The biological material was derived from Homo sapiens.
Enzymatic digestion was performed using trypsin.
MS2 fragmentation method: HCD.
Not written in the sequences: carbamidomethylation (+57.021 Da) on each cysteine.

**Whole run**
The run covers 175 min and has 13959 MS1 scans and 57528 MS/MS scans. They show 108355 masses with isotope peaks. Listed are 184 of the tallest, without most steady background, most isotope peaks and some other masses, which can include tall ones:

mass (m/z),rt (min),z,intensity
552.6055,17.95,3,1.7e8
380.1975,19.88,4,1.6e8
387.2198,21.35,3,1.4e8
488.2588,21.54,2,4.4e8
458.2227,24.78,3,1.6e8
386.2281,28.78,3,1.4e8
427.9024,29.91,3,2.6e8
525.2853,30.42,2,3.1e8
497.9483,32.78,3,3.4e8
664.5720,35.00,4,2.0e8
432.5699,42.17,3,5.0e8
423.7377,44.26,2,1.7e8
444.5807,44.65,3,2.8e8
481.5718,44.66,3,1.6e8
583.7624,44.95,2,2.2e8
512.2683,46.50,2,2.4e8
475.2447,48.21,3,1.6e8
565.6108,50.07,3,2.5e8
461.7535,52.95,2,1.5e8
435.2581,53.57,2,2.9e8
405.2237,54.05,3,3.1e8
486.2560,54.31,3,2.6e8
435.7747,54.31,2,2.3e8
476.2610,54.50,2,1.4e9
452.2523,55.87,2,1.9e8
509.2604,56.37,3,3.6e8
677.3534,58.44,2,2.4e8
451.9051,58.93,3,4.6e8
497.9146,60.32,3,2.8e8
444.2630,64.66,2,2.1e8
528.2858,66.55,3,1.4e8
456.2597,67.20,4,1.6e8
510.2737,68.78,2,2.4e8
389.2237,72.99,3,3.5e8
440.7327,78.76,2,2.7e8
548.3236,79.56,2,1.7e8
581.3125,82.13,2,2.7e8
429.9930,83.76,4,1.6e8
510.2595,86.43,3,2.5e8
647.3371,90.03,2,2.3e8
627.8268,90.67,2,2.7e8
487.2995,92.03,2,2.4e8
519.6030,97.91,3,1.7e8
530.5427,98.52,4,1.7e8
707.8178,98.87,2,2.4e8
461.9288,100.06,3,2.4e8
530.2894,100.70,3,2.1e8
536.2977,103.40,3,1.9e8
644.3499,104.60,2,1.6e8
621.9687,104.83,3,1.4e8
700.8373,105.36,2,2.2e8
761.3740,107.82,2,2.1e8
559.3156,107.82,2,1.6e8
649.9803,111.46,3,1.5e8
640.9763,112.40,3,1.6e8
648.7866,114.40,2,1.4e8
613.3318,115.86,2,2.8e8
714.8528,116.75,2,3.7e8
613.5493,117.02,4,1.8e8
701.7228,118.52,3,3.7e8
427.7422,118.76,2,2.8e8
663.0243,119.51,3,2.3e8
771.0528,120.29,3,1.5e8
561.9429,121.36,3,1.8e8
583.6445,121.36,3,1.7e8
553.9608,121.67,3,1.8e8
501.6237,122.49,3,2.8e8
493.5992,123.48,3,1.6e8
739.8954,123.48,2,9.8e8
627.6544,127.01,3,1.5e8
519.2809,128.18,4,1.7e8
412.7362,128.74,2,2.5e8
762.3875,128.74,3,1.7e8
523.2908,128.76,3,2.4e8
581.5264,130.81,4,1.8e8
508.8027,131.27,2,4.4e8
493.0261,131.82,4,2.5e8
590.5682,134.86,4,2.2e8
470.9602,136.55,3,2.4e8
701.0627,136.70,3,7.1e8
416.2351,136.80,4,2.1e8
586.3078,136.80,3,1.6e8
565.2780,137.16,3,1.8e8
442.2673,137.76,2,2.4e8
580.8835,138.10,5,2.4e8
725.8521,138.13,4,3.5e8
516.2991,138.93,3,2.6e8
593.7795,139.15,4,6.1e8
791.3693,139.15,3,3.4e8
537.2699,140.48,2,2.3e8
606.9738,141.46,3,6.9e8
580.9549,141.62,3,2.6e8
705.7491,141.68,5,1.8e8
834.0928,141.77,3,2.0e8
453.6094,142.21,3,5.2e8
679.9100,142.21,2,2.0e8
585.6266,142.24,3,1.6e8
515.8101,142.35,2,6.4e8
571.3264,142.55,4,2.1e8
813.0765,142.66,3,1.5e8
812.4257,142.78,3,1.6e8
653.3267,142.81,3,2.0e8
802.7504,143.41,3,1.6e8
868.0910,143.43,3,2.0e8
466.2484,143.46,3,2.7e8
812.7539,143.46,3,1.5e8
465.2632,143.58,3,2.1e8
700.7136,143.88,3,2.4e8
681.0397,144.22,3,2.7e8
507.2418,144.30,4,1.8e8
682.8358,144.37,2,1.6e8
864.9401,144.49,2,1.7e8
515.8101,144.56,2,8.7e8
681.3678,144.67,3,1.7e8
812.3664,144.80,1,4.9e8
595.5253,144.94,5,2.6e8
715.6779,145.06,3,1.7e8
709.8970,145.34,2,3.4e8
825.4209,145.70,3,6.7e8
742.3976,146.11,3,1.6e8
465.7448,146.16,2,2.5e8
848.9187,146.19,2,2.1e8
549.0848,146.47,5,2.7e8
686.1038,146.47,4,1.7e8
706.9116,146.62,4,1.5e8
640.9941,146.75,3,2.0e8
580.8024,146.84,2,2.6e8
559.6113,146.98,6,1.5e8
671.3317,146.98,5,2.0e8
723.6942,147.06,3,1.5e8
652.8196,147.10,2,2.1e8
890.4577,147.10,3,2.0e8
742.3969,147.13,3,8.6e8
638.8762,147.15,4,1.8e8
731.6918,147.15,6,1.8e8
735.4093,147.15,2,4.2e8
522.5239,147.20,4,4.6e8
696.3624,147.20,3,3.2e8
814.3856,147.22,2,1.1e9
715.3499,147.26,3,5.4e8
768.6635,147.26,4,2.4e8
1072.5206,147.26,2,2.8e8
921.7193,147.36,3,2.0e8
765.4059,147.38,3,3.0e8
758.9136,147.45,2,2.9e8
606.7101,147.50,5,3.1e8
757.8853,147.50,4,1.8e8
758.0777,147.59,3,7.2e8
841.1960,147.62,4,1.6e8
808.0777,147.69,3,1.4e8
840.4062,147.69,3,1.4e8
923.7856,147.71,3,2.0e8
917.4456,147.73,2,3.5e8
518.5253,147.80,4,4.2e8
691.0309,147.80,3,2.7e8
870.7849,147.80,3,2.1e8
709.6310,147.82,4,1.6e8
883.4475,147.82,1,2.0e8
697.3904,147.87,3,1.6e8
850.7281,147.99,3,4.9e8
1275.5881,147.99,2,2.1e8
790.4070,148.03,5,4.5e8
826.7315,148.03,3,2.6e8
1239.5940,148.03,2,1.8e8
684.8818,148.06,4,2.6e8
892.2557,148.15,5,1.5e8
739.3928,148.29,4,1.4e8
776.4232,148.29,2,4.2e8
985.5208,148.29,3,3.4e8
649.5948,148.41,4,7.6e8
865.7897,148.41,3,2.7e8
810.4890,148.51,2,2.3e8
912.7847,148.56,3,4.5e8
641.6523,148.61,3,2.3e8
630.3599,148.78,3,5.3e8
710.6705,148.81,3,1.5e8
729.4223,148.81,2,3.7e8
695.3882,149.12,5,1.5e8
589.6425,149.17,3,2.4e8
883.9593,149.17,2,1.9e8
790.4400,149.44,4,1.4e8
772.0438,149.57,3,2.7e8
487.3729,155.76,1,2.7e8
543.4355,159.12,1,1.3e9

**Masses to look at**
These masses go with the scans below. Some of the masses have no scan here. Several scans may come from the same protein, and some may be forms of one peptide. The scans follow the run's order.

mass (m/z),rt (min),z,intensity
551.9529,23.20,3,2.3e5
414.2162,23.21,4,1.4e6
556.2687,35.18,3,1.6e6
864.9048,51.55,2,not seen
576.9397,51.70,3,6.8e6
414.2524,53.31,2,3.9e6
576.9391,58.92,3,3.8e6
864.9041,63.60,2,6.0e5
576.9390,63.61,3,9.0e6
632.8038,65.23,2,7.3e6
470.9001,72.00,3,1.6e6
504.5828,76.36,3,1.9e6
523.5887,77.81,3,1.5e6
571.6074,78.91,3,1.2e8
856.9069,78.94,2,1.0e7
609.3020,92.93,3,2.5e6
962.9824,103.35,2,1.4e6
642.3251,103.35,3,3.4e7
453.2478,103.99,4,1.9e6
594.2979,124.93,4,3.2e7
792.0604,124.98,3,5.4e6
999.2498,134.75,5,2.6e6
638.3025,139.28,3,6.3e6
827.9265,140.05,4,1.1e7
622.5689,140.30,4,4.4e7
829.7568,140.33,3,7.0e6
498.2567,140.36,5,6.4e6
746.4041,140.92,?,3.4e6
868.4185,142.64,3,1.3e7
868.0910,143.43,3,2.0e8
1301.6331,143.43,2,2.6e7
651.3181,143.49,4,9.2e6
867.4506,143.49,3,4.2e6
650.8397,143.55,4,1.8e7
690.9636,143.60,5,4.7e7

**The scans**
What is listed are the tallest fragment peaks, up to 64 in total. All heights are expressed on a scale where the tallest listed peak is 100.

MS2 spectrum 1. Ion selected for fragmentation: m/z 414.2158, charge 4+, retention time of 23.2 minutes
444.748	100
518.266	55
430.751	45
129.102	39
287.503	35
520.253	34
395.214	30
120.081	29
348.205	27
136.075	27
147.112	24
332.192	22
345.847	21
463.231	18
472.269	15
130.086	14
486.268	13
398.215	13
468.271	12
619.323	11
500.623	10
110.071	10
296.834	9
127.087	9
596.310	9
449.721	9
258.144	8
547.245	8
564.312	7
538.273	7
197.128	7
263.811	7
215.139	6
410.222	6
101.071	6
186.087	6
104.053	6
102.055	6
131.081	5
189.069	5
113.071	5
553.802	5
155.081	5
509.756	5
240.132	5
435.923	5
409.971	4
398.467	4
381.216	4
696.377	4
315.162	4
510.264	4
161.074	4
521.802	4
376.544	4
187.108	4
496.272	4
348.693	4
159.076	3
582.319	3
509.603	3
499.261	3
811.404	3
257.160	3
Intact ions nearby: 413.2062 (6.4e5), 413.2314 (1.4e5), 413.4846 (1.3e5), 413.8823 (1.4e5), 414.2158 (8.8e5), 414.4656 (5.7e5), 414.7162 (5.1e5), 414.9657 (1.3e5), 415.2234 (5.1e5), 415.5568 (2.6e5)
ID: GRPRHQGVM(+15.99)VGMGQK
Confidence: 99%
Source protein: Actin, cytoplasmic 2 (ACTG1, P63261) (or a close relative)
Annotated peaks:
- 147.112: y1
- 332.192: y3
- 463.231: y4
- 520.253: y5
- 619.323: y6
- 395.214: b7^2
- 263.811: b7^3
- 444.748: b8^2
- 296.834: b8^3
- 518.266: b9^2
- 345.847: b9^3
- 596.310: b11^2
- 129.102: y1-18
- 130.086: y1-17
- 257.160: y2-18
- 258.144: y2-17
- 315.162: y3-17
- 509.756: b9-17^2
- 398.215: parent-64^4
- 161.074: internal-GM-28
- 186.087: internal-QG
- 189.069: internal-GM
- 101.071: Q immonium
- 104.053: M immonium
- 110.071: H immonium
- 398.467: parent-64^4 M+1

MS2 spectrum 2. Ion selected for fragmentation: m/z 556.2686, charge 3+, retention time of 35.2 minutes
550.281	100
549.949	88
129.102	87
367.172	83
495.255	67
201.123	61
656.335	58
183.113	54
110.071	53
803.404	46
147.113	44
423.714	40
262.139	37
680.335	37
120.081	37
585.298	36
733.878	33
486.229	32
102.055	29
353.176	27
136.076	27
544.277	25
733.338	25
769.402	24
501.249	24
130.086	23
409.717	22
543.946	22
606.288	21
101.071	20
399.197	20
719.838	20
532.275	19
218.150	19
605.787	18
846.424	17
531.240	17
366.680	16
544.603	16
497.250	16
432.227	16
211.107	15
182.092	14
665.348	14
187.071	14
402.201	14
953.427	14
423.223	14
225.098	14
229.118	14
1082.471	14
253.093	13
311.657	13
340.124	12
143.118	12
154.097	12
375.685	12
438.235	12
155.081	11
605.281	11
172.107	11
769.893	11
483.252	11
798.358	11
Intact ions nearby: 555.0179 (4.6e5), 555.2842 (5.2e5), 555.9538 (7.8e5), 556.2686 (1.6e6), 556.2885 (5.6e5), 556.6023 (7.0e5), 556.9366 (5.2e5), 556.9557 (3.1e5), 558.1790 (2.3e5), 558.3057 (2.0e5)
ID: no confident match

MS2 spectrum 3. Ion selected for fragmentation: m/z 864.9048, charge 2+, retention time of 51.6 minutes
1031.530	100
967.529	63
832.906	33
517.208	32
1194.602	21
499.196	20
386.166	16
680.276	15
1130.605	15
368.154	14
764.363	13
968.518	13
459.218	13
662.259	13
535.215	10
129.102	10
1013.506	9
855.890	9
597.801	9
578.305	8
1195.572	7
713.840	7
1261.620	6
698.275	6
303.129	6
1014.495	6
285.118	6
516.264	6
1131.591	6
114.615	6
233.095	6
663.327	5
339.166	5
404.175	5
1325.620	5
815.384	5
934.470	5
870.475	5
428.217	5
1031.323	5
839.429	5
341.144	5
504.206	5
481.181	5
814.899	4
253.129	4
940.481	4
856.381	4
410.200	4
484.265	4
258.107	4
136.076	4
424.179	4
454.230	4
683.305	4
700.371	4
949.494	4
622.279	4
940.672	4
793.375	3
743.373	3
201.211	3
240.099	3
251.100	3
ID: SGGTTMYPGIADRM(+15.99)QK
Confidence: 90%
Source protein: Actin, cytoplasmic 2 (ACTG1, P63261) (or a close relative)
Annotated peaks:
- 578.305: y4
- 764.363: y6
- 934.470: y8
- 1031.530: y9
- 516.264: y9^2
- 1194.602: y10
- 597.801: y10^2
- 1325.620: y11
- 663.327: y11^2
- 713.840: y12^2
- 303.129: b4
- 404.175: b5
- 535.215: b6
- 698.275: b7
- 129.102: y1-18
- 700.371: y6-64
- 870.475: y8-64
- 459.218: y8-17^2
- 967.529: y9-64
- 1013.506: y9-18
- 1014.495: y9-17
- 484.265: y9-64^2
- 285.118: b4-18
- 386.166: b5-18
- 517.208: b6-18
- 680.276: b7-18
- 832.906: parent-64^2
- 855.890: parent-18^2
- 856.381: parent-17^2
- 233.095: internal-TM
- 454.230: internal-PGIAD
- 136.076: Y immonium

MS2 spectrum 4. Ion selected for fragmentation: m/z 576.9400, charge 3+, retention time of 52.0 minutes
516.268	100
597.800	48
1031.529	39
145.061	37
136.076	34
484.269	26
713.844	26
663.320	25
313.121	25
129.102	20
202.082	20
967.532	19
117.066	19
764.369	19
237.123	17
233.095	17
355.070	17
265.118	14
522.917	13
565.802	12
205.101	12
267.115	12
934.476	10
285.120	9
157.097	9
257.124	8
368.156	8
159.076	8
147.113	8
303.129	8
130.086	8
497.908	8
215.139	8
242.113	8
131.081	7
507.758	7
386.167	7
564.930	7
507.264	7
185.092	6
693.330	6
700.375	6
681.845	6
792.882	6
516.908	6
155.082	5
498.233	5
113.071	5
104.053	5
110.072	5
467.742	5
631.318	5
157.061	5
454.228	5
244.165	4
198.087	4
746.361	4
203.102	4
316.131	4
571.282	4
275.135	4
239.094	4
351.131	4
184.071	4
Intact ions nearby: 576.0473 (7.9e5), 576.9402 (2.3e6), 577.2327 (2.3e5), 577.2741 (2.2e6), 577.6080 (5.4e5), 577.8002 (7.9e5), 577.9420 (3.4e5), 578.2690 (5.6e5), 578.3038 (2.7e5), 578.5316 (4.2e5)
The same neutral mass as scan 3, at another charge and at about the same time. Recurring here: that scan's b4, y6, y8, y9, y9^2, y10^2, y11^2 and y12^2.
ID: SGGTTMYPGIADRM(+15.99)QK
Confidence: 99%
Source protein: Actin, cytoplasmic 2 (ACTG1, P63261) (or a close relative)
Annotated peaks:
- 147.113: y1
- 693.330: y5
- 764.369: y6
- 934.476: y8
- 467.742: y8^2
- 1031.529: y9
- 516.268: y9^2
- 597.800: y10^2
- 663.320: y11^2
- 713.844: y12^2
- 792.882: y14^2
- 145.061: b2
- 202.082: b3
- 303.129: b4
- 129.102: y1-18
- 130.086: y1-17
- 700.375: y6-64
- 746.361: y6-18
- 967.532: y9-64
- 484.269: y9-64^2
- 507.264: y9-18^2
- 507.758: y9-17^2
- 565.802: y10-64^2
- 631.318: y11-64^2
- 681.845: y12-64^2
- 184.071: b3-18
- 285.120: b4-18
- 386.167: b5-18
- 117.066: a2
- 275.135: a4
- 131.081: internal-GT-28
- 155.082: internal-PG
- 159.076: internal-GT
- 185.092: internal-TT-18
- 203.102: internal-TT
- 205.101: internal-TM-28
- 233.095: internal-TM
- 454.228: internal-PGIAD
- 104.053: M immonium
- 136.076: Y immonium

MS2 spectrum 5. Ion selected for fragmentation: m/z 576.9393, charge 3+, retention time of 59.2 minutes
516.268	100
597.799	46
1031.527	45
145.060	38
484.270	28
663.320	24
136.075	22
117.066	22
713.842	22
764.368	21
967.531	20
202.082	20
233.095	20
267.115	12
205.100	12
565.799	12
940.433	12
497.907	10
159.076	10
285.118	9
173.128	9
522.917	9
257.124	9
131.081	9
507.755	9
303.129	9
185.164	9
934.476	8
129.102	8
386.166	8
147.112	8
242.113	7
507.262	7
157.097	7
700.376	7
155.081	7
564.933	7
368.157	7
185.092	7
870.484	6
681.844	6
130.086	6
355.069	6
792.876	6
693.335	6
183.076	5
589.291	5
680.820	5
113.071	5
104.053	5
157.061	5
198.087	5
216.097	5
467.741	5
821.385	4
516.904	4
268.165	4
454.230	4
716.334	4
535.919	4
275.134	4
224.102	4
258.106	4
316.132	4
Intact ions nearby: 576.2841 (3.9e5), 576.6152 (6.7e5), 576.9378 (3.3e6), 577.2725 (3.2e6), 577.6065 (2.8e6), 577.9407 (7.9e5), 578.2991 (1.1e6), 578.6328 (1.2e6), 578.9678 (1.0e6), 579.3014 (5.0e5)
Same neutral mass as scan 3, at another charge, but 8 min later. Shared peaks include that scan's b4, y6, y8, y9, y9^2, y10^2, y11^2 and y12^2.
ID: SGGTTMYPGIADRM(+15.99)QK
Confidence: 99%
Source protein: Actin, cytoplasmic 2 (ACTG1, P63261) (or a close relative)
Annotated peaks:
- 147.112: y1
- 693.335: y5
- 764.368: y6
- 934.476: y8
- 467.741: y8^2
- 1031.527: y9
- 516.268: y9^2
- 597.799: y10^2
- 663.320: y11^2
- 713.842: y12^2
- 792.876: y14^2
- 821.385: y15^2
- 145.060: b2
- 202.082: b3
- 303.129: b4
- 129.102: y1-18
- 130.086: y1-17
- 700.376: y6-64
- 967.531: y9-64
- 484.270: y9-64^2
- 507.262: y9-18^2
- 507.755: y9-17^2
- 565.799: y10-64^2
- 589.291: y10-17^2
- 681.844: y12-64^2
- 285.118: b4-18
- 386.166: b5-18
- 117.066: a2
- 275.134: a4
- 131.081: internal-GT-28
- 155.081: internal-PG
- 159.076: internal-GT
- 198.087: internal-GGT-18
- 205.100: internal-TM-28
- 216.097: internal-GGT
- 233.095: internal-TM
- 268.165: internal-PGI
- 454.230: internal-PGIAD
- 104.053: M immonium
- 136.075: Y immonium

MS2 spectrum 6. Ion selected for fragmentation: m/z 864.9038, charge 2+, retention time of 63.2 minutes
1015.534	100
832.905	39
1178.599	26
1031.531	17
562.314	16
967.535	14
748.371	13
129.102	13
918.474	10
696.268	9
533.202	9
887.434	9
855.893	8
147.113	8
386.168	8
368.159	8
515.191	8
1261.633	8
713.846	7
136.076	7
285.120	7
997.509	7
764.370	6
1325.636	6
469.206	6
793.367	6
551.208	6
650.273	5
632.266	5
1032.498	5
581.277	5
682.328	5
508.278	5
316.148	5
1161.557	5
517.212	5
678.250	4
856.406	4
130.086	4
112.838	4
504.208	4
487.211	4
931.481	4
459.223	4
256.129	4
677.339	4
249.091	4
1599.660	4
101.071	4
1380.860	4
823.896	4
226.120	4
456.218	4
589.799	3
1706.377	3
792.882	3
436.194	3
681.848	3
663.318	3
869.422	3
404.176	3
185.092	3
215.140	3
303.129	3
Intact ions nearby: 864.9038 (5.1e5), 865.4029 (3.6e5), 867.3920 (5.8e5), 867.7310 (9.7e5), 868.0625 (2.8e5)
Same precursor as scan 3, but 12 min later. A modification may sit on another residue here, which would move the fragments between the two sites. Recurring here: scan 3's b4, b5, y11, y11^2 and y12^2.
ID: SGGTTM(+15.99)YPGIADRMQK
Confidence: 99%
Source protein: Actin, cytoplasmic 2 (ACTG1, P63261) (or a close relative)
Annotated peaks:
- 147.113: y1
- 562.314: y4
- 677.339: y5
- 748.371: y6
- 918.474: y8
- 1015.534: y9
- 508.278: y9^2
- 1178.599: y10
- 589.799: y10^2
- 1325.636: y11
- 663.318: y11^2
- 713.846: y12^2
- 764.370: y13^2
- 792.882: y14^2
- 303.129: b4
- 404.176: b5
- 551.208: b6
- 129.102: y1-18
- 130.086: y1-17
- 997.509: y9-18
- 1161.557: y10-17
- 1261.633: y11-64
- 681.848: y12-64^2
- 285.120: b4-18
- 386.168: b5-18
- 487.211: b6-64
- 533.202: b6-18
- 650.273: b7-64
- 696.268: b7-18
- 832.905: parent-64^2
- 855.893: parent-18^2
- 856.406: parent-17^2
- 249.091: internal-TM(+15.99)
- 101.071: Q immonium
- 136.076: Y immonium

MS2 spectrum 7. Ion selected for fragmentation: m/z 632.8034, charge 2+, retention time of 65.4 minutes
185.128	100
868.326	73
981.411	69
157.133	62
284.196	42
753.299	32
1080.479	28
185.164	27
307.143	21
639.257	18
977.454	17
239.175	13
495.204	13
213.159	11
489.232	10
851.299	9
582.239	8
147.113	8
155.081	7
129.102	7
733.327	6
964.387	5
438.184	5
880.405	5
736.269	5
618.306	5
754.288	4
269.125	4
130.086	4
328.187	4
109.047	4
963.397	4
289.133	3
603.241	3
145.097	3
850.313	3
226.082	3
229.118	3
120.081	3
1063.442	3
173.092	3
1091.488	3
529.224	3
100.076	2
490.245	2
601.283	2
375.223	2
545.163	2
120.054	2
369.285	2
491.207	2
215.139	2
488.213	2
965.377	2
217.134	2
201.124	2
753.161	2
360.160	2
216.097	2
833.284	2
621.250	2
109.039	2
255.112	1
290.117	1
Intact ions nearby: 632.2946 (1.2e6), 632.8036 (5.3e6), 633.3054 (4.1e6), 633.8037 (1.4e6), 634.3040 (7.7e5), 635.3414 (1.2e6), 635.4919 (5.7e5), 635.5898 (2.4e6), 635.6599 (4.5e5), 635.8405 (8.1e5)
ID: ALVIDNGSGMCK
Confidence: 99%
Source protein: Actin, cytoplasmic 2 (ACTG1, P63261)
Annotated peaks:
- 147.113: y1
- 307.143: y2
- 438.184: y3
- 495.204: y4
- 582.239: y5
- 639.257: y6
- 753.299: y7
- 868.326: y8
- 981.411: y9
- 491.207: y9^2
- 1080.479: y10
- 185.128: b2
- 284.196: b3
- 129.102: y1-18
- 130.086: y1-17
- 289.133: y2-18
- 290.117: y2-17
- 621.250: y6-18
- 736.269: y7-17
- 850.313: y8-18
- 851.299: y8-17
- 963.397: y9-18
- 964.387: y9-17
- 157.133: a2
- 185.164: internal-LV-28
- 201.124: internal-ID-28
- 213.159: internal-LV
- 229.118: internal-ID
- 328.187: internal-VID

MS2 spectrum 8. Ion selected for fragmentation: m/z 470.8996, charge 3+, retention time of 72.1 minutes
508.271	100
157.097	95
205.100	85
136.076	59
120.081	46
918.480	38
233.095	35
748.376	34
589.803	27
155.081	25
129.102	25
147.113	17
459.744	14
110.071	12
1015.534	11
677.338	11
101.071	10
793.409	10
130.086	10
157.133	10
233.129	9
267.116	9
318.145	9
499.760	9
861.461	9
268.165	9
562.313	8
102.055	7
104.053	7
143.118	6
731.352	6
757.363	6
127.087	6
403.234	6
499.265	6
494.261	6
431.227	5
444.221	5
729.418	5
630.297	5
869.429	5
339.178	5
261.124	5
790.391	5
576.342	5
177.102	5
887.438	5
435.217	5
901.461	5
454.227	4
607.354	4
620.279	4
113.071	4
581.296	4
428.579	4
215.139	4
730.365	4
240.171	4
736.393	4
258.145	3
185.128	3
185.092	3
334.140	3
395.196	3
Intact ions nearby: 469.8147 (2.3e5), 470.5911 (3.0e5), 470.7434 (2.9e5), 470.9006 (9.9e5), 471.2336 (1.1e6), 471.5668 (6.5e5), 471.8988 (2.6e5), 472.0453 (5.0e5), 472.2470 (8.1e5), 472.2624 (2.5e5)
Relative to scan 6, this peptide measures about 318.12 Da lighter. Recurring here: that scan's y1, y4, y5, y6, y8, y9, y9^2 and y10^2. Shifted by that mass: scan 6's b6 to 233.095 (b2 here).
ID: TMYPGIADRMQK
Confidence: 99%
Source protein: Actin, cytoplasmic 2 (ACTG1, P63261) (or a close relative)
Annotated peaks:
- 147.113: y1
- 562.313: y4
- 677.338: y5
- 748.376: y6
- 861.461: y7
- 918.480: y8
- 459.744: y8^2
- 1015.534: y9
- 508.271: y9^2
- 589.803: y10^2
- 233.095: b2
- 129.102: y1-18
- 130.086: y1-17
- 258.145: y2-17
- 730.365: y6-18
- 731.352: y6-17
- 901.461: y8-17
- 499.265: y9-18^2
- 499.760: y9-17^2
- 205.100: a2
- 127.087: internal-PG-28
- 155.081: internal-PG
- 157.133: internal-IA-28
- 185.128: internal-IA
- 233.129: internal-YP-28
- 261.124: internal-YP
- 268.165: internal-PGI
- 318.145: internal-YPG
- 431.227: internal-YPGI
- 454.227: internal-PGIAD
- 101.071: Q immonium
- 104.053: M immonium
- 136.076: Y immonium

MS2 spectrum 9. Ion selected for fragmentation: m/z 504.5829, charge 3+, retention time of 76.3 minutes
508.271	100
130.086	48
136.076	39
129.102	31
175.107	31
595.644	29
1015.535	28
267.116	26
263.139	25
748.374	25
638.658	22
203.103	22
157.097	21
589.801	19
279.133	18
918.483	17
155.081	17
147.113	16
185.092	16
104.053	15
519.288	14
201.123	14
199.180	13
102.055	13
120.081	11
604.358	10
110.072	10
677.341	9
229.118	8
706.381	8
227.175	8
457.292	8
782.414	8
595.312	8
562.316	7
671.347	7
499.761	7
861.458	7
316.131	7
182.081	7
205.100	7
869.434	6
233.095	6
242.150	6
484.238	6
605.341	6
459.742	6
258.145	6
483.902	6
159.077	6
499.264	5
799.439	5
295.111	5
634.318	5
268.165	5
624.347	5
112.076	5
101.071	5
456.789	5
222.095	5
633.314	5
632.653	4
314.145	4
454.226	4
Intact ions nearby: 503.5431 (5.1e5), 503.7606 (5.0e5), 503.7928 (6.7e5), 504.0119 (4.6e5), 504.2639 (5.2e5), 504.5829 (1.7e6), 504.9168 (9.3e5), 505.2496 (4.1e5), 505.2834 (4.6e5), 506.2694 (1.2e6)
Compared with scan 8, the neutral mass is about 101.05 Da heavier. Shared peaks include scan 8's y5, y6, y7, y8, y8^2, y9, y9^2 and y10^2.
ID: TTMYPGIADRMQK
Confidence: 99%
Source protein: Actin, cytoplasmic 2 (ACTG1, P63261) (or a close relative)
Annotated peaks:
- 147.113: y1
- 562.316: y4
- 677.341: y5
- 748.374: y6
- 861.458: y7
- 918.483: y8
- 459.742: y8^2
- 1015.535: y9
- 508.271: y9^2
- 589.801: y10^2
- 203.103: b2
- 129.102: y1-18
- 130.086: y1-17
- 258.145: y2-17
- 499.264: y9-18^2
- 499.761: y9-17^2
- 185.092: b2-18
- 316.131: b3-18
- 175.107: a2
- 155.081: internal-PG
- 205.100: internal-TM-28
- 233.095: internal-TM
- 242.150: internal-GIA
- 267.116: internal-MY-28
- 268.165: internal-PGI
- 295.111: internal-MY
- 454.226: internal-PGIAD
- 101.071: Q immonium
- 104.053: M immonium
- 136.076: Y immonium

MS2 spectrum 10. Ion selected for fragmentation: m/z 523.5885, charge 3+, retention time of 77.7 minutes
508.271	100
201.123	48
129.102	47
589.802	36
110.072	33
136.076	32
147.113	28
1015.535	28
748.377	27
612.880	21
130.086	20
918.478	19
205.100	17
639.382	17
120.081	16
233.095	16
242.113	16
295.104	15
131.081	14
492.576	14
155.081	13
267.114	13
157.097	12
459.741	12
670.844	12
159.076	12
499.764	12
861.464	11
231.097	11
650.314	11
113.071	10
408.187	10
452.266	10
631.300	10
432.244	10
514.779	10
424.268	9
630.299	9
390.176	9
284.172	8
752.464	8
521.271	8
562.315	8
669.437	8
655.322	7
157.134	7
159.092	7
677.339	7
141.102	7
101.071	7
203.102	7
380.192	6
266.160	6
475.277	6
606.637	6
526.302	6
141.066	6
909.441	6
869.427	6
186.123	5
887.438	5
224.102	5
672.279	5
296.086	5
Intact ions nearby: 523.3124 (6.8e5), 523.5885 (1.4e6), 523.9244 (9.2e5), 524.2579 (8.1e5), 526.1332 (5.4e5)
Against scan 9, this peptide measures about 57.02 Da heavier. The peaks in common include scan 9's y5, y6, y7, y8, y8^2, y9, y9^2 and y10^2.
ID: GTTMYPGIADRMQK
Confidence: 99%
Source protein: Actin, cytoplasmic 2 (ACTG1, P63261) (or a close relative)
Annotated peaks:
- 147.113: y1
- 562.315: y4
- 677.339: y5
- 748.377: y6
- 861.464: y7
- 918.478: y8
- 459.741: y8^2
- 1015.535: y9
- 508.271: y9^2
- 589.802: y10^2
- 655.322: y11^2
- 159.076: b2
- 129.102: y1-18
- 130.086: y1-17
- 141.066: b2-18
- 242.113: b3-18
- 131.081: a2
- 155.081: internal-PG
- 203.102: internal-TT
- 205.100: internal-TM-28
- 233.095: internal-TM
- 101.071: Q immonium
- 136.076: Y immonium

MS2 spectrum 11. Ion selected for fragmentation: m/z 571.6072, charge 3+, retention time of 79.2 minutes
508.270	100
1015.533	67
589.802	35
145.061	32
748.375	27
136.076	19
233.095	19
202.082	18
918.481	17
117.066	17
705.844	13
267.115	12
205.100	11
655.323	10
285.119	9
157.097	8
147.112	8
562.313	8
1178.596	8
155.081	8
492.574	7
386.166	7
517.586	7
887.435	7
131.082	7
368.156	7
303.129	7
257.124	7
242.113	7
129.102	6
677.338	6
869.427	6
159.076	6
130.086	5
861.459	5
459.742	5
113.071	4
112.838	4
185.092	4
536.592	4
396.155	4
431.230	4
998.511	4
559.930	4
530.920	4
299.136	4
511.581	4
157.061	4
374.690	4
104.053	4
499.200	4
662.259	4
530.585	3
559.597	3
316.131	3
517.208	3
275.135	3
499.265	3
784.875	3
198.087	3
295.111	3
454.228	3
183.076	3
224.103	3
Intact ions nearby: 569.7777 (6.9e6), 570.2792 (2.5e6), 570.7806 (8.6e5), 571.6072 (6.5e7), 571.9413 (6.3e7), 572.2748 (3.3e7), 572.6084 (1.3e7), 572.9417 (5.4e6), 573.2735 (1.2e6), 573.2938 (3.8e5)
Against scan 6, this peptide measures about 15.99 Da lighter. Recurring here: that scan's y4, y5, y6, y8, y9, y9^2, y10 and y10^2. Moved by the same mass, divided by the ion's charge: that scan's y11^2 to 655.323, y12^2 to 705.844, y14^2 to 784.875.
ID: SGGTTMYPGIADRMQK
Confidence: 99%
Source protein: Actin, cytoplasmic 2 (ACTG1, P63261) (or a close relative)
Annotated peaks:
- 147.112: y1
- 562.313: y4
- 677.338: y5
- 748.375: y6
- 374.690: y6^2
- 861.459: y7
- 431.230: y7^2
- 918.481: y8
- 459.742: y8^2
- 1015.533: y9
- 508.270: y9^2
- 1178.596: y10
- 589.802: y10^2
- 655.323: y11^2
- 705.844: y12^2
- 784.875: y14^2
- 145.061: b2
- 202.082: b3
- 303.129: b4
- 129.102: y1-18
- 130.086: y1-17
- 998.511: y9-17
- 499.265: y9-18^2
- 285.119: b4-18
- 386.166: b5-18
- 517.208: b6-18
- 117.066: a2
- 275.135: a4
- 131.082: internal-GT-28
- 155.081: internal-PG
- 159.076: internal-GT
- 205.100: internal-TM-28
- 233.095: internal-TM
- 267.115: internal-MY-28
- 295.111: internal-MY
- 396.155: internal-TMY
- 454.228: internal-PGIAD
- 104.053: M immonium
- 136.076: Y immonium

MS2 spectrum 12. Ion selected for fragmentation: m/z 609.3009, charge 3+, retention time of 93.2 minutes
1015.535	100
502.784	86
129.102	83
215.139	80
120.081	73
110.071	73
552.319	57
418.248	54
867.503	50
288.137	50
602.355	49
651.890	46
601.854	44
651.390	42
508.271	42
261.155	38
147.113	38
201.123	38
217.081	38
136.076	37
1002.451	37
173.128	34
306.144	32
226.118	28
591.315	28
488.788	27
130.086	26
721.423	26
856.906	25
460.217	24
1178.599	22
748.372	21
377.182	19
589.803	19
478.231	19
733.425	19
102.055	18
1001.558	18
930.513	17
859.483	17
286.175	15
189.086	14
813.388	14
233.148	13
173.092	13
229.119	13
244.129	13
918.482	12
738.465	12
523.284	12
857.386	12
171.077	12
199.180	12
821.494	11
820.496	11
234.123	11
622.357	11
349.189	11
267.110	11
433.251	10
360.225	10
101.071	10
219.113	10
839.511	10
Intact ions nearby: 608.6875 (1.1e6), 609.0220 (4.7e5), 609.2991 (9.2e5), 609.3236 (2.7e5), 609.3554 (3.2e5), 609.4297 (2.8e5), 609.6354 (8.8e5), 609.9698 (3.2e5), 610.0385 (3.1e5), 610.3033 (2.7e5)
Relative to scan 11, this peptide measures about 113.08 Da heavier. Recurring here: scan 11's y1, y6, y8, y9, y9^2, y10 and y10^2.
ID: LSGGTTMYPGIADRMQK
Confidence: 90%
Source protein: Actin, cytoplasmic 2 (ACTG1, P63261) (or a close relative)
Annotated peaks:
- 147.113: y1
- 748.372: y6
- 918.482: y8
- 1015.535: y9
- 508.271: y9^2
- 1178.599: y10
- 589.803: y10^2
- 813.388: y15^2
- 856.906: y16^2
- 201.123: b2
- 129.102: y1-18
- 130.086: y1-17
- 173.128: a2
- 101.071: Q immonium
- 136.076: Y immonium

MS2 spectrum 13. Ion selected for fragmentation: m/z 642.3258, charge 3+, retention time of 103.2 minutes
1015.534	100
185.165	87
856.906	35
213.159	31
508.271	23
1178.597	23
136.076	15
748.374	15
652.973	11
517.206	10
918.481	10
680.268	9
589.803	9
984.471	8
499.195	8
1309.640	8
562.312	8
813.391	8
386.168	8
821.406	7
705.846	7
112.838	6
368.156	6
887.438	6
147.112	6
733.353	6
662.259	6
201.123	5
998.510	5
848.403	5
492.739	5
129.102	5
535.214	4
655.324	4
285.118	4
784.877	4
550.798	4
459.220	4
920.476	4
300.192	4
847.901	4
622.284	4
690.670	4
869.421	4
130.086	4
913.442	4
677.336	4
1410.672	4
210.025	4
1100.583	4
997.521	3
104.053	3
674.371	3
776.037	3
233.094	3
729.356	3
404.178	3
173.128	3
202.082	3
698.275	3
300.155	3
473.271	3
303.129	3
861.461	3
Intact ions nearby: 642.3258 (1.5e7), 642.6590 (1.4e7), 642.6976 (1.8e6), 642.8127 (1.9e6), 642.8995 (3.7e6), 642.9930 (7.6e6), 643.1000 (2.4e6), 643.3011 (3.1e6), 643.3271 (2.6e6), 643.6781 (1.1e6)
Against scan 12, the neutral mass is about 99.07 Da heavier. Shared peaks include that scan's y6, y8, y9, y9^2, y10, y10^2, y15^2 and y16^2. Shifted by that mass: that scan's b2 to 300.192 (b3 here).
ID: VLSGGTTMYPGIADRMQK
Confidence: 99%
Source protein: Actin, cytoplasmic 2 (ACTG1, P63261) (or a close relative)
Annotated peaks:
- 147.112: y1
- 562.312: y4
- 677.336: y5
- 748.374: y6
- 861.461: y7
- 918.481: y8
- 1015.534: y9
- 508.271: y9^2
- 1178.597: y10
- 589.803: y10^2
- 1309.640: y11
- 655.324: y11^2
- 1410.672: y12
- 705.846: y12^2
- 784.877: y14^2
- 813.391: y15^2
- 856.906: y16^2
- 913.442: y17^2
- 213.159: b2
- 300.192: b3
- 129.102: y1-18
- 130.086: y1-17
- 997.521: y9-18
- 998.510: y9-17
- 847.901: y16-18^2
- 729.356: b8-18
- 185.165: a2
- 173.128: internal-LS-28
- 201.123: internal-LS
- 202.082: internal-SGG
- 233.094: internal-TM
- 300.155: internal-IAD
- 303.129: internal-SGGT
- 104.053: M immonium
- 136.076: Y immonium
- 848.403: y16-18^2 M+1

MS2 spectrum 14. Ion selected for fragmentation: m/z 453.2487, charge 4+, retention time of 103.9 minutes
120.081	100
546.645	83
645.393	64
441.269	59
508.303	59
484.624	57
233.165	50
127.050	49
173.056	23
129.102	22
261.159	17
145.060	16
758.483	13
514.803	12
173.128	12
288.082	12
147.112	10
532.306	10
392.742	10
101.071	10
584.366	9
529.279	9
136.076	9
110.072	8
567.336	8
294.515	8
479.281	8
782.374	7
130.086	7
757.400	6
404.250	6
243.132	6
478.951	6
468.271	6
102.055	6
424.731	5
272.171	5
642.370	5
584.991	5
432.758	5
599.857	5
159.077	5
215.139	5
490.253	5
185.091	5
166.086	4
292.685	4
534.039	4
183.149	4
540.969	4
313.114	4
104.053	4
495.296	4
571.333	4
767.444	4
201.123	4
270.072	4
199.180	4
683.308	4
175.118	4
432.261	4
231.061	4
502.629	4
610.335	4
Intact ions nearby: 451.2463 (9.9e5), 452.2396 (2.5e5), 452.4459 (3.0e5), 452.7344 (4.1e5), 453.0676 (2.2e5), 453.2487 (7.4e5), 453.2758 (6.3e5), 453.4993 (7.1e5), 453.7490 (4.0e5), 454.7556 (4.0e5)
ID: GDDAPRAVFPSIVGRPR
Confidence: 99%
Source protein: Actin, cytoplasmic 2 (ACTG1, P63261) (or a close relative)
Annotated peaks:
- 175.118: y1
- 272.171: y2
- 584.366: y5
- 292.685: y5^2
- 392.742: y7^2
- 441.269: y8^2
- 294.515: y8^3
- 514.803: y9^2
- 599.857: y11^2
- 484.624: y13^3
- 508.303: y14^3
- 546.645: y15^3
- 584.991: y16^3
- 173.056: b2
- 288.082: b3
- 683.308: b7
- 782.374: b8
- 468.271: y4-17
- 567.336: y5-17
- 767.444: y7-17
- 432.261: y8-18^2
- 432.758: y8-17^2
- 270.072: b3-18
- 145.060: a2
- 173.128: internal-SI-28
- 185.091: internal-PS
- 201.123: internal-SI
- 231.061: internal-DD
- 571.333: internal-PRAVF
- 120.081: F immonium

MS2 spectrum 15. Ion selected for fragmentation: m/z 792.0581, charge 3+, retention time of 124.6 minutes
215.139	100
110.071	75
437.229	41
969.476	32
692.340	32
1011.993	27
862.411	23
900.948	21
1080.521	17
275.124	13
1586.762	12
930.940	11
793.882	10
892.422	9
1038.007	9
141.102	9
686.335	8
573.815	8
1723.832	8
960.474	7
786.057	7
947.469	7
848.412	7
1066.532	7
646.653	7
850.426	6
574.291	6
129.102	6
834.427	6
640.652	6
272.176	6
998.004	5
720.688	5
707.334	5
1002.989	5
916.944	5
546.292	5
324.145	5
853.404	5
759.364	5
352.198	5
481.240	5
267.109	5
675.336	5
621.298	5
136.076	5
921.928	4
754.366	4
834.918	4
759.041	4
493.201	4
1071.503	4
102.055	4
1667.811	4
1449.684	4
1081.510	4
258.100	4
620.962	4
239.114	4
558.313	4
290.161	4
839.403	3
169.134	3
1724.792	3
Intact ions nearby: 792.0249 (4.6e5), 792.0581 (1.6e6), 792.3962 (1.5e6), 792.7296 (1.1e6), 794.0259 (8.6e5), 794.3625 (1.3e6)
ID: IWHHTFYNELRVAPEEHPV
Confidence: 99%
Source protein: Actin, cytoplasmic 2 (ACTG1, P63261) (or a close relative)
Annotated peaks:
- 215.139: y2
- 352.198: y3
- 481.240: y4
- 707.334: y6
- 573.815: y10^2
- 850.426: y14^2
- 900.948: y15^2
- 969.476: y16^2
- 646.653: y16^3
- 1038.007: y17^2
- 692.340: y17^3
- 754.366: y18^3
- 437.229: b3
- 574.291: b4
- 675.336: b5
- 834.427: b13^2
- 947.469: b15^2
- 1011.993: b16^2
- 1080.521: b17^2
- 960.474: y16-18^2
- 1002.989: b16-18^2
- 272.176: a2
- 546.292: a4
- 786.057: parent-18^3
- 239.114: internal-HT
- 267.109: internal-EH
- 275.124: internal-HH
- 324.145: internal-WH
- 493.201: internal-PEEH
- 102.055: E immonium
- 110.071: H immonium
- 136.076: Y immonium

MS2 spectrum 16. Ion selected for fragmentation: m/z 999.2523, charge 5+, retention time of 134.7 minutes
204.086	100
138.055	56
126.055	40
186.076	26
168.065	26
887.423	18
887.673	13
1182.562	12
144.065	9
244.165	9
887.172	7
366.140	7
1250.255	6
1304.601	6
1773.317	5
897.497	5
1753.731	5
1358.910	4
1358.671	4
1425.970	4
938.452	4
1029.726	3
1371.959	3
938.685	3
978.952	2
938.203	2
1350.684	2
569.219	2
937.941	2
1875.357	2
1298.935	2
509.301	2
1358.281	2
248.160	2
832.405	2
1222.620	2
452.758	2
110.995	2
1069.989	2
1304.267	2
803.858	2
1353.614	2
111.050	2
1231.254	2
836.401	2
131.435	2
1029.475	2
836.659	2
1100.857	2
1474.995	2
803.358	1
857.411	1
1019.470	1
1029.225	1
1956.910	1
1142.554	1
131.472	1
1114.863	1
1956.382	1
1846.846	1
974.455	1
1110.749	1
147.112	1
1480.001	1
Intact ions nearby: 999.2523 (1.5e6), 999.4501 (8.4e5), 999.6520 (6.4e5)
ID: none found

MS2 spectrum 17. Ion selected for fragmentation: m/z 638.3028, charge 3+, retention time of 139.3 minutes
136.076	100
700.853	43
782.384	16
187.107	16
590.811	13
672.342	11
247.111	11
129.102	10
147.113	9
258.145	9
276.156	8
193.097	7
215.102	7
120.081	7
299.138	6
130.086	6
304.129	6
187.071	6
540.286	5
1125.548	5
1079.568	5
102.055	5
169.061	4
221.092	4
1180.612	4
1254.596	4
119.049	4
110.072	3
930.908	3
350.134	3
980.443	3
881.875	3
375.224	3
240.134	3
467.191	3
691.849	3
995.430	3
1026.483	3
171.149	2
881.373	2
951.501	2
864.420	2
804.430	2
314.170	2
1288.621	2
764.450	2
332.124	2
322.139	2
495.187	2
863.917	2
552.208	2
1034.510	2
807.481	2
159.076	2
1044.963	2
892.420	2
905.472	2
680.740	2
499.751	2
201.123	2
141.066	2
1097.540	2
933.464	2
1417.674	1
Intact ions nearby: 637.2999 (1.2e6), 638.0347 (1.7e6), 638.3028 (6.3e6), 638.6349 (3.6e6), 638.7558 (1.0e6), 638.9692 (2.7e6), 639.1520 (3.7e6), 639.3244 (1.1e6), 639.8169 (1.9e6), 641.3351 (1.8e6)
ID: EGYYGYTGAFRCLVEK
Confidence: 99%
Source protein: Serotransferrin (TF, P02787)
Annotated peaks:
- 147.113: y1
- 276.156: y2
- 375.224: y3
- 951.501: y7
- 1079.568: y9
- 540.286: y9^2
- 1180.612: y10
- 590.811: y10^2
- 672.342: y11^2
- 700.853: y12^2
- 782.384: y13^2
- 863.917: y14^2
- 892.420: y15^2
- 187.071: b2
- 350.134: b3
- 129.102: y1-18
- 130.086: y1-17
- 258.145: y2-18
- 691.849: y12-18^2
- 169.061: b2-18
- 332.124: b3-18
- 495.187: b4-18
- 552.208: b5-18
- 102.055: a1
- 159.076: a2
- 322.139: a3
- 193.097: internal-GY-28
- 221.092: internal-GY
- 120.081: F immonium
- 136.076: Y immonium
- 864.420: y14^2 M+1

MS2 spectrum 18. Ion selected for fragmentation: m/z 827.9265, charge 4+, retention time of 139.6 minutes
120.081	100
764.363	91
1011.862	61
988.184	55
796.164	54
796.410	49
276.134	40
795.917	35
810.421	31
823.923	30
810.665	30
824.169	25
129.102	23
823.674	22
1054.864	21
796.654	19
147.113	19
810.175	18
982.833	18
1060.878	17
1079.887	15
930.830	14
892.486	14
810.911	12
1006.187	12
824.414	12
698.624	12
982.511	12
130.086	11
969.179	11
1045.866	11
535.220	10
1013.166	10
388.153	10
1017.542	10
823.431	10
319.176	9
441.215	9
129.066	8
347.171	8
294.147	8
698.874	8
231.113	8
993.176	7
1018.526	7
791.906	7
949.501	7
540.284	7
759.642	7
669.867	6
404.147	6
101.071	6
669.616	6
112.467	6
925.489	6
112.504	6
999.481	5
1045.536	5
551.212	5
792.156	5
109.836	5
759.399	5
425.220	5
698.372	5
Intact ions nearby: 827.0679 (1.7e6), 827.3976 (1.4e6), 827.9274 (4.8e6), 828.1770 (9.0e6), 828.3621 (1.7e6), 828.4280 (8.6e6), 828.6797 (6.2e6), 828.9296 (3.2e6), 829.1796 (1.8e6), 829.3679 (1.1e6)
ID: AGFAGDDAPRAVFPSIVGRPRHQGVMVGMGQK
Confidence: 90%
Source protein: Actin, cytoplasmic 2 (ACTG1, P63261) (or a close relative)
Annotated peaks:
- 147.113: y1
- 425.220: y8^2
- 1017.542: y19^2
- 892.486: y25^3
- 930.830: y26^3
- 969.179: y27^3
- 988.184: y28^3
- 1011.862: y29^3
- 1060.878: y30^3
- 795.917: y30^4
- 1079.887: y31^3
- 129.066: b2
- 276.134: b3
- 347.171: b4
- 993.176: b29^3
- 1054.864: b31^3
- 129.102: y1-18
- 130.086: y1-17
- 810.911: y15-17^2
- 982.511: b20-18^2
- 101.071: a2
- 319.176: a4
- 823.431: parent-18^4
- 823.674: parent-17^4
- 120.081: F immonium
- 796.164: y30^4 M+1
- 796.410: y30^4 M+2
- 823.923: parent-17^4 M+1
- 824.169: parent-17^4 M+2
- 824.414: parent-17^4 M+3

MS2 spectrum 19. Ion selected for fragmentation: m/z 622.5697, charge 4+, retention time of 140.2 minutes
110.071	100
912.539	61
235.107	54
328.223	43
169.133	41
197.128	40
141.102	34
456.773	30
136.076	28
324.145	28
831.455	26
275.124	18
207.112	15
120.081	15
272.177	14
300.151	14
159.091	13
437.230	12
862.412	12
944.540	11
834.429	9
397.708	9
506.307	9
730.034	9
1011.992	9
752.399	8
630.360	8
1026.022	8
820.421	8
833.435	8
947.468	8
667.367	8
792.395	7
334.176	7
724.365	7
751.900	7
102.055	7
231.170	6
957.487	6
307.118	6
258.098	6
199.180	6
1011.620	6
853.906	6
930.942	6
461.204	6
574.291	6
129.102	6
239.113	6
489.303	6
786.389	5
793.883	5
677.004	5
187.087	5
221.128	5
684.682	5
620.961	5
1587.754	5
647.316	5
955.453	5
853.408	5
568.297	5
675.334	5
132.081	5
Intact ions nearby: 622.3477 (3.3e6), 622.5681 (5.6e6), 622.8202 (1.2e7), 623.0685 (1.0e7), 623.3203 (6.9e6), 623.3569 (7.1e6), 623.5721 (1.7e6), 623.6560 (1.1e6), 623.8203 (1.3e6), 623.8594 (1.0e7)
Against scan 15, the neutral mass is about 113.10 Da heavier. Recurring here: scan 15's b3, b4, b5, b13^2, b15^2 and b16^2. Moved by the same mass, divided by the ion's charge: scan 15's y6 to 820.421 (y7 here), y10^2 to 630.360 (y11^2 here), y15^2 to 957.487 (y16^2 here), y16^2 to 1026.022 (y17^2 here), y17^3 to 730.034 (y18^3 here).
ID: IWHHTFYNELRVAPEEHPVL
Confidence: 99%
Source protein: Actin, cytoplasmic 2 (ACTG1, P63261) (or a close relative)
Annotated peaks:
- 231.170: y2
- 328.223: y3
- 820.421: y7
- 630.360: y11^2
- 751.900: y13^2
- 833.435: y14^2
- 957.487: y16^2
- 1026.022: y17^2
- 730.034: y18^3
- 437.230: b3
- 574.291: b4
- 675.334: b5
- 834.429: b13^2
- 947.468: b15^2
- 1011.992: b16^2
- 272.177: a2
- 461.204: internal-WHH
- 102.055: E immonium
- 110.071: H immonium
- 120.081: F immonium
- 136.076: Y immonium
- 159.091: W immonium
- 752.399: y13^2 M+1

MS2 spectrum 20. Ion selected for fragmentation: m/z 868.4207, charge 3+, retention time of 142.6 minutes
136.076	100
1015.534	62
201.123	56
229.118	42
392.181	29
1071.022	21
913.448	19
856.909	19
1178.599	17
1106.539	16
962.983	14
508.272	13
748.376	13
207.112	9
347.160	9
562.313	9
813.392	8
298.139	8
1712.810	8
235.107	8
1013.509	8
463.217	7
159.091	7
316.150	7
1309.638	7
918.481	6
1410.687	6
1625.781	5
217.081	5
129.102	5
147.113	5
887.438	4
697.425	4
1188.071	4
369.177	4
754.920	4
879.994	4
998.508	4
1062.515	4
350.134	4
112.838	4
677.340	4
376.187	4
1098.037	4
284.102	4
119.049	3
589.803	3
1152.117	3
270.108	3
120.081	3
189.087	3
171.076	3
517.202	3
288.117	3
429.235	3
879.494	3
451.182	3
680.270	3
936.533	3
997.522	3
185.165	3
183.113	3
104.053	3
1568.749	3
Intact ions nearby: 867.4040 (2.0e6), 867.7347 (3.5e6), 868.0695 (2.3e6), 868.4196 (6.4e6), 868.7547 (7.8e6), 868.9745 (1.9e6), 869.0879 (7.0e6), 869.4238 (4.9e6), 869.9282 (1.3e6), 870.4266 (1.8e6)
Compared with scan 13, the neutral mass is about 678.28 Da heavier. Shared peaks include that scan's y9^2, y10, y10^2, y11, y12, y15^2, y16^2 and y17^2.
ID: DLYAN(+0.98)TVLSGGTTMYPGIADRMQK
Confidence: 99%
Source protein: Actin, cytoplasmic 2 (ACTG1, P63261) (or a close relative)
Annotated peaks:
- 147.113: y1
- 562.313: y4
- 677.340: y5
- 748.376: y6
- 918.481: y8
- 1015.534: y9
- 508.272: y9^2
- 1178.599: y10
- 589.803: y10^2
- 1309.638: y11
- 1410.687: y12
- 1568.749: y14
- 1625.781: y15
- 813.392: y15^2
- 1712.810: y16
- 856.909: y16^2
- 913.448: y17^2
- 962.983: y18^2
- 1013.509: y19^2
- 1071.022: y20^2
- 1106.539: y21^2
- 1188.071: y22^2
- 229.118: b2
- 392.181: b3
- 463.217: b4
- 129.102: y1-18
- 997.522: y9-18
- 998.508: y9-17
- 1062.515: y20-17^2
- 201.123: a2
- 189.087: internal-N(+0.98)T-28
- 207.112: internal-YA-28
- 217.081: internal-N(+0.98)T
- 235.107: internal-YA
- 270.108: internal-AN(+0.98)T-18
- 288.117: internal-AN(+0.98)T
- 298.139: internal-N(+0.98)TV-18
- 316.150: internal-N(+0.98)TV
- 350.134: internal-YAN(+0.98)
- 429.235: internal-N(+0.98)TVL
- 451.182: internal-YAN(+0.98)T
- 104.053: M immonium
- 136.076: Y immonium

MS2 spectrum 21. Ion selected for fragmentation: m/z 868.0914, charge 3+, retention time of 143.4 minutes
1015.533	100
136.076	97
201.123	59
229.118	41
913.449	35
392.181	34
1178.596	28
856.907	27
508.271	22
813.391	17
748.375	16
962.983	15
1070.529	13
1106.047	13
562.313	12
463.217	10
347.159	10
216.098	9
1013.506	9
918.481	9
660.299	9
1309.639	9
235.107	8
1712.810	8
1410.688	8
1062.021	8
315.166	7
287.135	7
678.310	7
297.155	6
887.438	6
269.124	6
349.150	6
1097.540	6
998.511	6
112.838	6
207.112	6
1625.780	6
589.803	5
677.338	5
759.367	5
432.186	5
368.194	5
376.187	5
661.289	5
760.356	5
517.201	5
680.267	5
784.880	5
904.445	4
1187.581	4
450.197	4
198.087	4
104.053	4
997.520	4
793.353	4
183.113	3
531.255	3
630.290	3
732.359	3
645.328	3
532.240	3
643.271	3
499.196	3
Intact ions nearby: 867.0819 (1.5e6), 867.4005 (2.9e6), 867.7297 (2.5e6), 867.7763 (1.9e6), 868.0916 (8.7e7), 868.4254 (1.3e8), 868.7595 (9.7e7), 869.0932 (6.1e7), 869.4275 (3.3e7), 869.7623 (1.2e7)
Against scan 20, the neutral mass is about 0.99 Da lighter. Shared peaks include scan 20's y12, y15, y15^2, y16, y16^2, y17^2, y18^2 and y19^2. Moved by the same mass, divided by the ion's charge: scan 20's y20^2 to 1070.529, y21^2 to 1106.047, y22^2 to 1187.581.
ID: DLYANTVLSGGTTMYPGIADRMQK
Confidence: 99%
Source protein: Actin, cytoplasmic 2 (ACTG1, P63261) (or a close relative)
Annotated peaks:
- 562.313: y4
- 677.338: y5
- 748.375: y6
- 918.481: y8
- 1015.533: y9
- 508.271: y9^2
- 1178.596: y10
- 589.803: y10^2
- 1309.639: y11
- 1410.688: y12
- 784.880: y14^2
- 1625.780: y15
- 813.391: y15^2
- 1712.810: y16
- 856.907: y16^2
- 913.449: y17^2
- 962.983: y18^2
- 1013.506: y19^2
- 1070.529: y20^2
- 1106.047: y21^2
- 1187.581: y22^2
- 229.118: b2
- 392.181: b3
- 463.217: b4
- 678.310: b6
- 997.520: y9-18
- 998.511: y9-17
- 904.445: y17-18^2
- 1062.021: y20-17^2
- 1097.540: y21-17^2
- 660.299: b6-18
- 759.367: b7-18
- 760.356: b7-17
- 201.123: a2
- 198.087: internal-NT-18
- 207.112: internal-YA-28
- 216.098: internal-NT
- 235.107: internal-YA
- 269.124: internal-ANT-18
- 287.135: internal-ANT
- 297.155: internal-NTV-18
- 315.166: internal-NTV
- 349.150: internal-YAN
- 450.197: internal-YANT
- 104.053: M immonium
- 136.076: Y immonium

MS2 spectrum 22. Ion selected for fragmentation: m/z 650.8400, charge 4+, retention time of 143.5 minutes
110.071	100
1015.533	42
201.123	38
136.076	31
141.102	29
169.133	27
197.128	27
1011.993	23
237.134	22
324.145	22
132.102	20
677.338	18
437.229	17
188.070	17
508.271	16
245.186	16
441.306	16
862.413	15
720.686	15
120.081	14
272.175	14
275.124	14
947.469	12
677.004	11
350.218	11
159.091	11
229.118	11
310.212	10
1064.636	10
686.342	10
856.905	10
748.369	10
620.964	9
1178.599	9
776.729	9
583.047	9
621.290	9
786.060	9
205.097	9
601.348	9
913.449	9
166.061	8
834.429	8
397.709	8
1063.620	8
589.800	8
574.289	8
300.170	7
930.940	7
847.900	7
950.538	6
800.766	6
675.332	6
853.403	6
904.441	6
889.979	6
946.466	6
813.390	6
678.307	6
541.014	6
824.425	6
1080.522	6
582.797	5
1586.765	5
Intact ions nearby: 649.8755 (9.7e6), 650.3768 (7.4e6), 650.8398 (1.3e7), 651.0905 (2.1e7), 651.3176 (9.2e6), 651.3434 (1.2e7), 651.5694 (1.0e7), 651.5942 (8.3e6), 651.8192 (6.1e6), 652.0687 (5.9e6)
Relative to scan 19, the neutral mass is about 113.08 Da heavier. Shared peaks include scan 19's b3, b4, b5, b13^2, b15^2 and b16^2. Shifted by that mass, divided by the ion's charge: that scan's y3 to 441.306 (y4 here), y14^2 to 889.979 (y15^2 here).
ID: IWHHTFYNELRVAPEEHPVLL
Confidence: 99%
Source protein: Actin, cytoplasmic 2 (ACTG1, P63261) (or a close relative)
Annotated peaks:
- 132.102: y1
- 245.186: y2
- 441.306: y4
- 889.979: y15^2
- 300.170: b2
- 437.229: b3
- 574.289: b4
- 675.332: b5
- 834.429: b13^2
- 947.469: b15^2
- 1011.993: b16^2
- 1080.522: b17^2
- 720.686: b17^3
- 786.060: b19^3
- 272.175: a2
- 310.212: internal-PVL
- 110.071: H immonium
- 120.081: F immonium
- 136.076: Y immonium
- 159.091: W immonium

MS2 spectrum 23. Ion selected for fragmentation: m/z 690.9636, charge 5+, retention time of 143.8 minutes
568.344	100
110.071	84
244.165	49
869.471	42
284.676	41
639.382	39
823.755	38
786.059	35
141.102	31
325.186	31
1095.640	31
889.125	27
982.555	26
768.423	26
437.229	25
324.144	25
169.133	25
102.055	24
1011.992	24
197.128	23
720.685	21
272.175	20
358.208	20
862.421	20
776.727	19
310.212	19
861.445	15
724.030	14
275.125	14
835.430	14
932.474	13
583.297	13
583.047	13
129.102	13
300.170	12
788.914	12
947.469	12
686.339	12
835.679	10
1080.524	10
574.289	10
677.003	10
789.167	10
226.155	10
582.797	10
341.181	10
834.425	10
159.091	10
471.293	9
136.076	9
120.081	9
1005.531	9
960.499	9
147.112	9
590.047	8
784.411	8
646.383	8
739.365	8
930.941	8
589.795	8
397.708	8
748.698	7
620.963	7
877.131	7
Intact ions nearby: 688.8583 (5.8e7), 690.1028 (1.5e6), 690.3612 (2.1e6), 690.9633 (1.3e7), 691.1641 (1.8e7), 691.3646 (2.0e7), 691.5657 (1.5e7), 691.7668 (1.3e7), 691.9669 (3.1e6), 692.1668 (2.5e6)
Against scan 22, the neutral mass is about 850.45 Da heavier. The peaks in common include scan 22's b3, b4, b13^2, b15^2, b16^2, b17^2, b17^3 and b19^3. Moved by the same mass: that scan's y1 to 982.555 (y9 here), y2 to 1095.640 (y10 here).
ID: IWHHTFYNELRVAPEEHPVLLTEAPLNPK
Confidence: 99%
Source protein: Actin, cytoplasmic 2 (ACTG1, P63261) (or a close relative)
Annotated peaks:
- 147.112: y1
- 244.165: y2
- 358.208: y3
- 471.293: y4
- 568.344: y5
- 284.676: y5^2
- 639.382: y6
- 768.423: y7
- 869.471: y8
- 982.555: y9
- 1095.640: y10
- 646.383: y12^2
- 877.131: y23^3
- 1005.531: y26^3
- 300.170: b2
- 437.229: b3
- 574.289: b4
- 834.425: b13^2
- 947.469: b15^2
- 1011.992: b16^2
- 1080.524: b17^2
- 720.685: b17^3
- 786.059: b19^3
- 823.755: b20^3
- 861.445: b21^3
- 129.102: y1-18
- 226.155: y2-18
- 341.181: y3-17
- 272.175: a2
- 169.133: internal-PV-28
- 197.128: internal-PV
- 275.125: internal-HH
- 310.212: internal-PVL
- 324.144: internal-WH
- 325.186: internal-PLN
- 102.055: E immonium
- 110.071: H immonium
- 120.081: F immonium
- 136.076: Y immonium
- 159.091: W immonium

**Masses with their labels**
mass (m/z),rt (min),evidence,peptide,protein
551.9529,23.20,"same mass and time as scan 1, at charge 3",GRPRHQGVM(+15.99)VGMGQK,ACTG1 (or a close relative)
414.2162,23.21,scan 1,GRPRHQGVM(+15.99)VGMGQK,ACTG1 (or a close relative)
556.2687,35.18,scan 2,unknown,-
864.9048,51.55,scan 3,SGGTTMYPGIADRM(+15.99)QK,ACTG1 (or a close relative)
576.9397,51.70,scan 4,SGGTTMYPGIADRM(+15.99)QK,ACTG1 (or a close relative)
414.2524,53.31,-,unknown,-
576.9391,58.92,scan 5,SGGTTMYPGIADRM(+15.99)QK,ACTG1 (or a close relative)
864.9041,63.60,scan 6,SGGTTM(+15.99)YPGIADRMQK,ACTG1 (or a close relative)
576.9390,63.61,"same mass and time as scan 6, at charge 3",SGGTTM(+15.99)YPGIADRMQK,ACTG1 (or a close relative)
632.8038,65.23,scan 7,ALVIDNGSGMCK,ACTG1
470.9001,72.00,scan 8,TMYPGIADRMQK,ACTG1 (or a close relative)
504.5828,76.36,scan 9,TTMYPGIADRMQK,ACTG1 (or a close relative)
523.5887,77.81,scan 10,GTTMYPGIADRMQK,ACTG1 (or a close relative)
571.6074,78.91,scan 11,SGGTTMYPGIADRMQK,ACTG1 (or a close relative)
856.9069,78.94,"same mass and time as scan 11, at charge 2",SGGTTMYPGIADRMQK,ACTG1 (or a close relative)
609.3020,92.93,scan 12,LSGGTTMYPGIADRMQK,ACTG1 (or a close relative)
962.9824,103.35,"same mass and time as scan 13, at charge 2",VLSGGTTMYPGIADRMQK,ACTG1 (or a close relative)
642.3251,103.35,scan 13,VLSGGTTMYPGIADRMQK,ACTG1 (or a close relative)
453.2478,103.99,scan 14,GDDAPRAVFPSIVGRPR,ACTG1 (or a close relative)
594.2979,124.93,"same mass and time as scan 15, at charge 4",IWHHTFYNELRVAPEEHPV,ACTG1 (or a close relative)
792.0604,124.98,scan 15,IWHHTFYNELRVAPEEHPV,ACTG1 (or a close relative)
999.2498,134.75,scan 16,unknown,-
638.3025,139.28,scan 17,EGYYGYTGAFRCLVEK,TF
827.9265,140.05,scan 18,AGFAGDDAPRAVFPSIVGRPRHQGVMVGMGQK,ACTG1 (or a close relative)
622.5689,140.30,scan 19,IWHHTFYNELRVAPEEHPVL,ACTG1 (or a close relative)
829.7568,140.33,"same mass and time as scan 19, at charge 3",IWHHTFYNELRVAPEEHPVL,ACTG1 (or a close relative)
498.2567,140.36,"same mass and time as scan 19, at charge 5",IWHHTFYNELRVAPEEHPVL,ACTG1 (or a close relative)
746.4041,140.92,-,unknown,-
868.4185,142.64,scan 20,DLYAN(+0.98)TVLSGGTTMYPGIADRMQK,ACTG1 (or a close relative)
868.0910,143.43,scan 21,DLYANTVLSGGTTMYPGIADRMQK,ACTG1 (or a close relative)
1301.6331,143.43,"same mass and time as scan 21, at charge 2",DLYANTVLSGGTTMYPGIADRMQK,ACTG1 (or a close relative)
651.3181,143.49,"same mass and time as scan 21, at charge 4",DLYANTVLSGGTTMYPGIADRMQK,ACTG1 (or a close relative)
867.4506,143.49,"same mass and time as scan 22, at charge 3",IWHHTFYNELRVAPEEHPVLL,ACTG1 (or a close relative)
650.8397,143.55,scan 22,IWHHTFYNELRVAPEEHPVLL,ACTG1 (or a close relative)
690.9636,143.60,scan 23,IWHHTFYNELRVAPEEHPVLLTEAPLNPK,ACTG1 (or a close relative)

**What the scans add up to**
- Scans 1, 3, 4, 5, 6, 7, 8, 9, 10, 11, 12, 13, 14, 15, 18, 19, 20, 21, 22 and 23: 15 peptides of Actin, cytoplasmic 2 (ACTG1, P63261). These scans cover residues 7-50, 85-113 and 292-315 of its 375 residues. 14 of the peptides could also come from a close relative.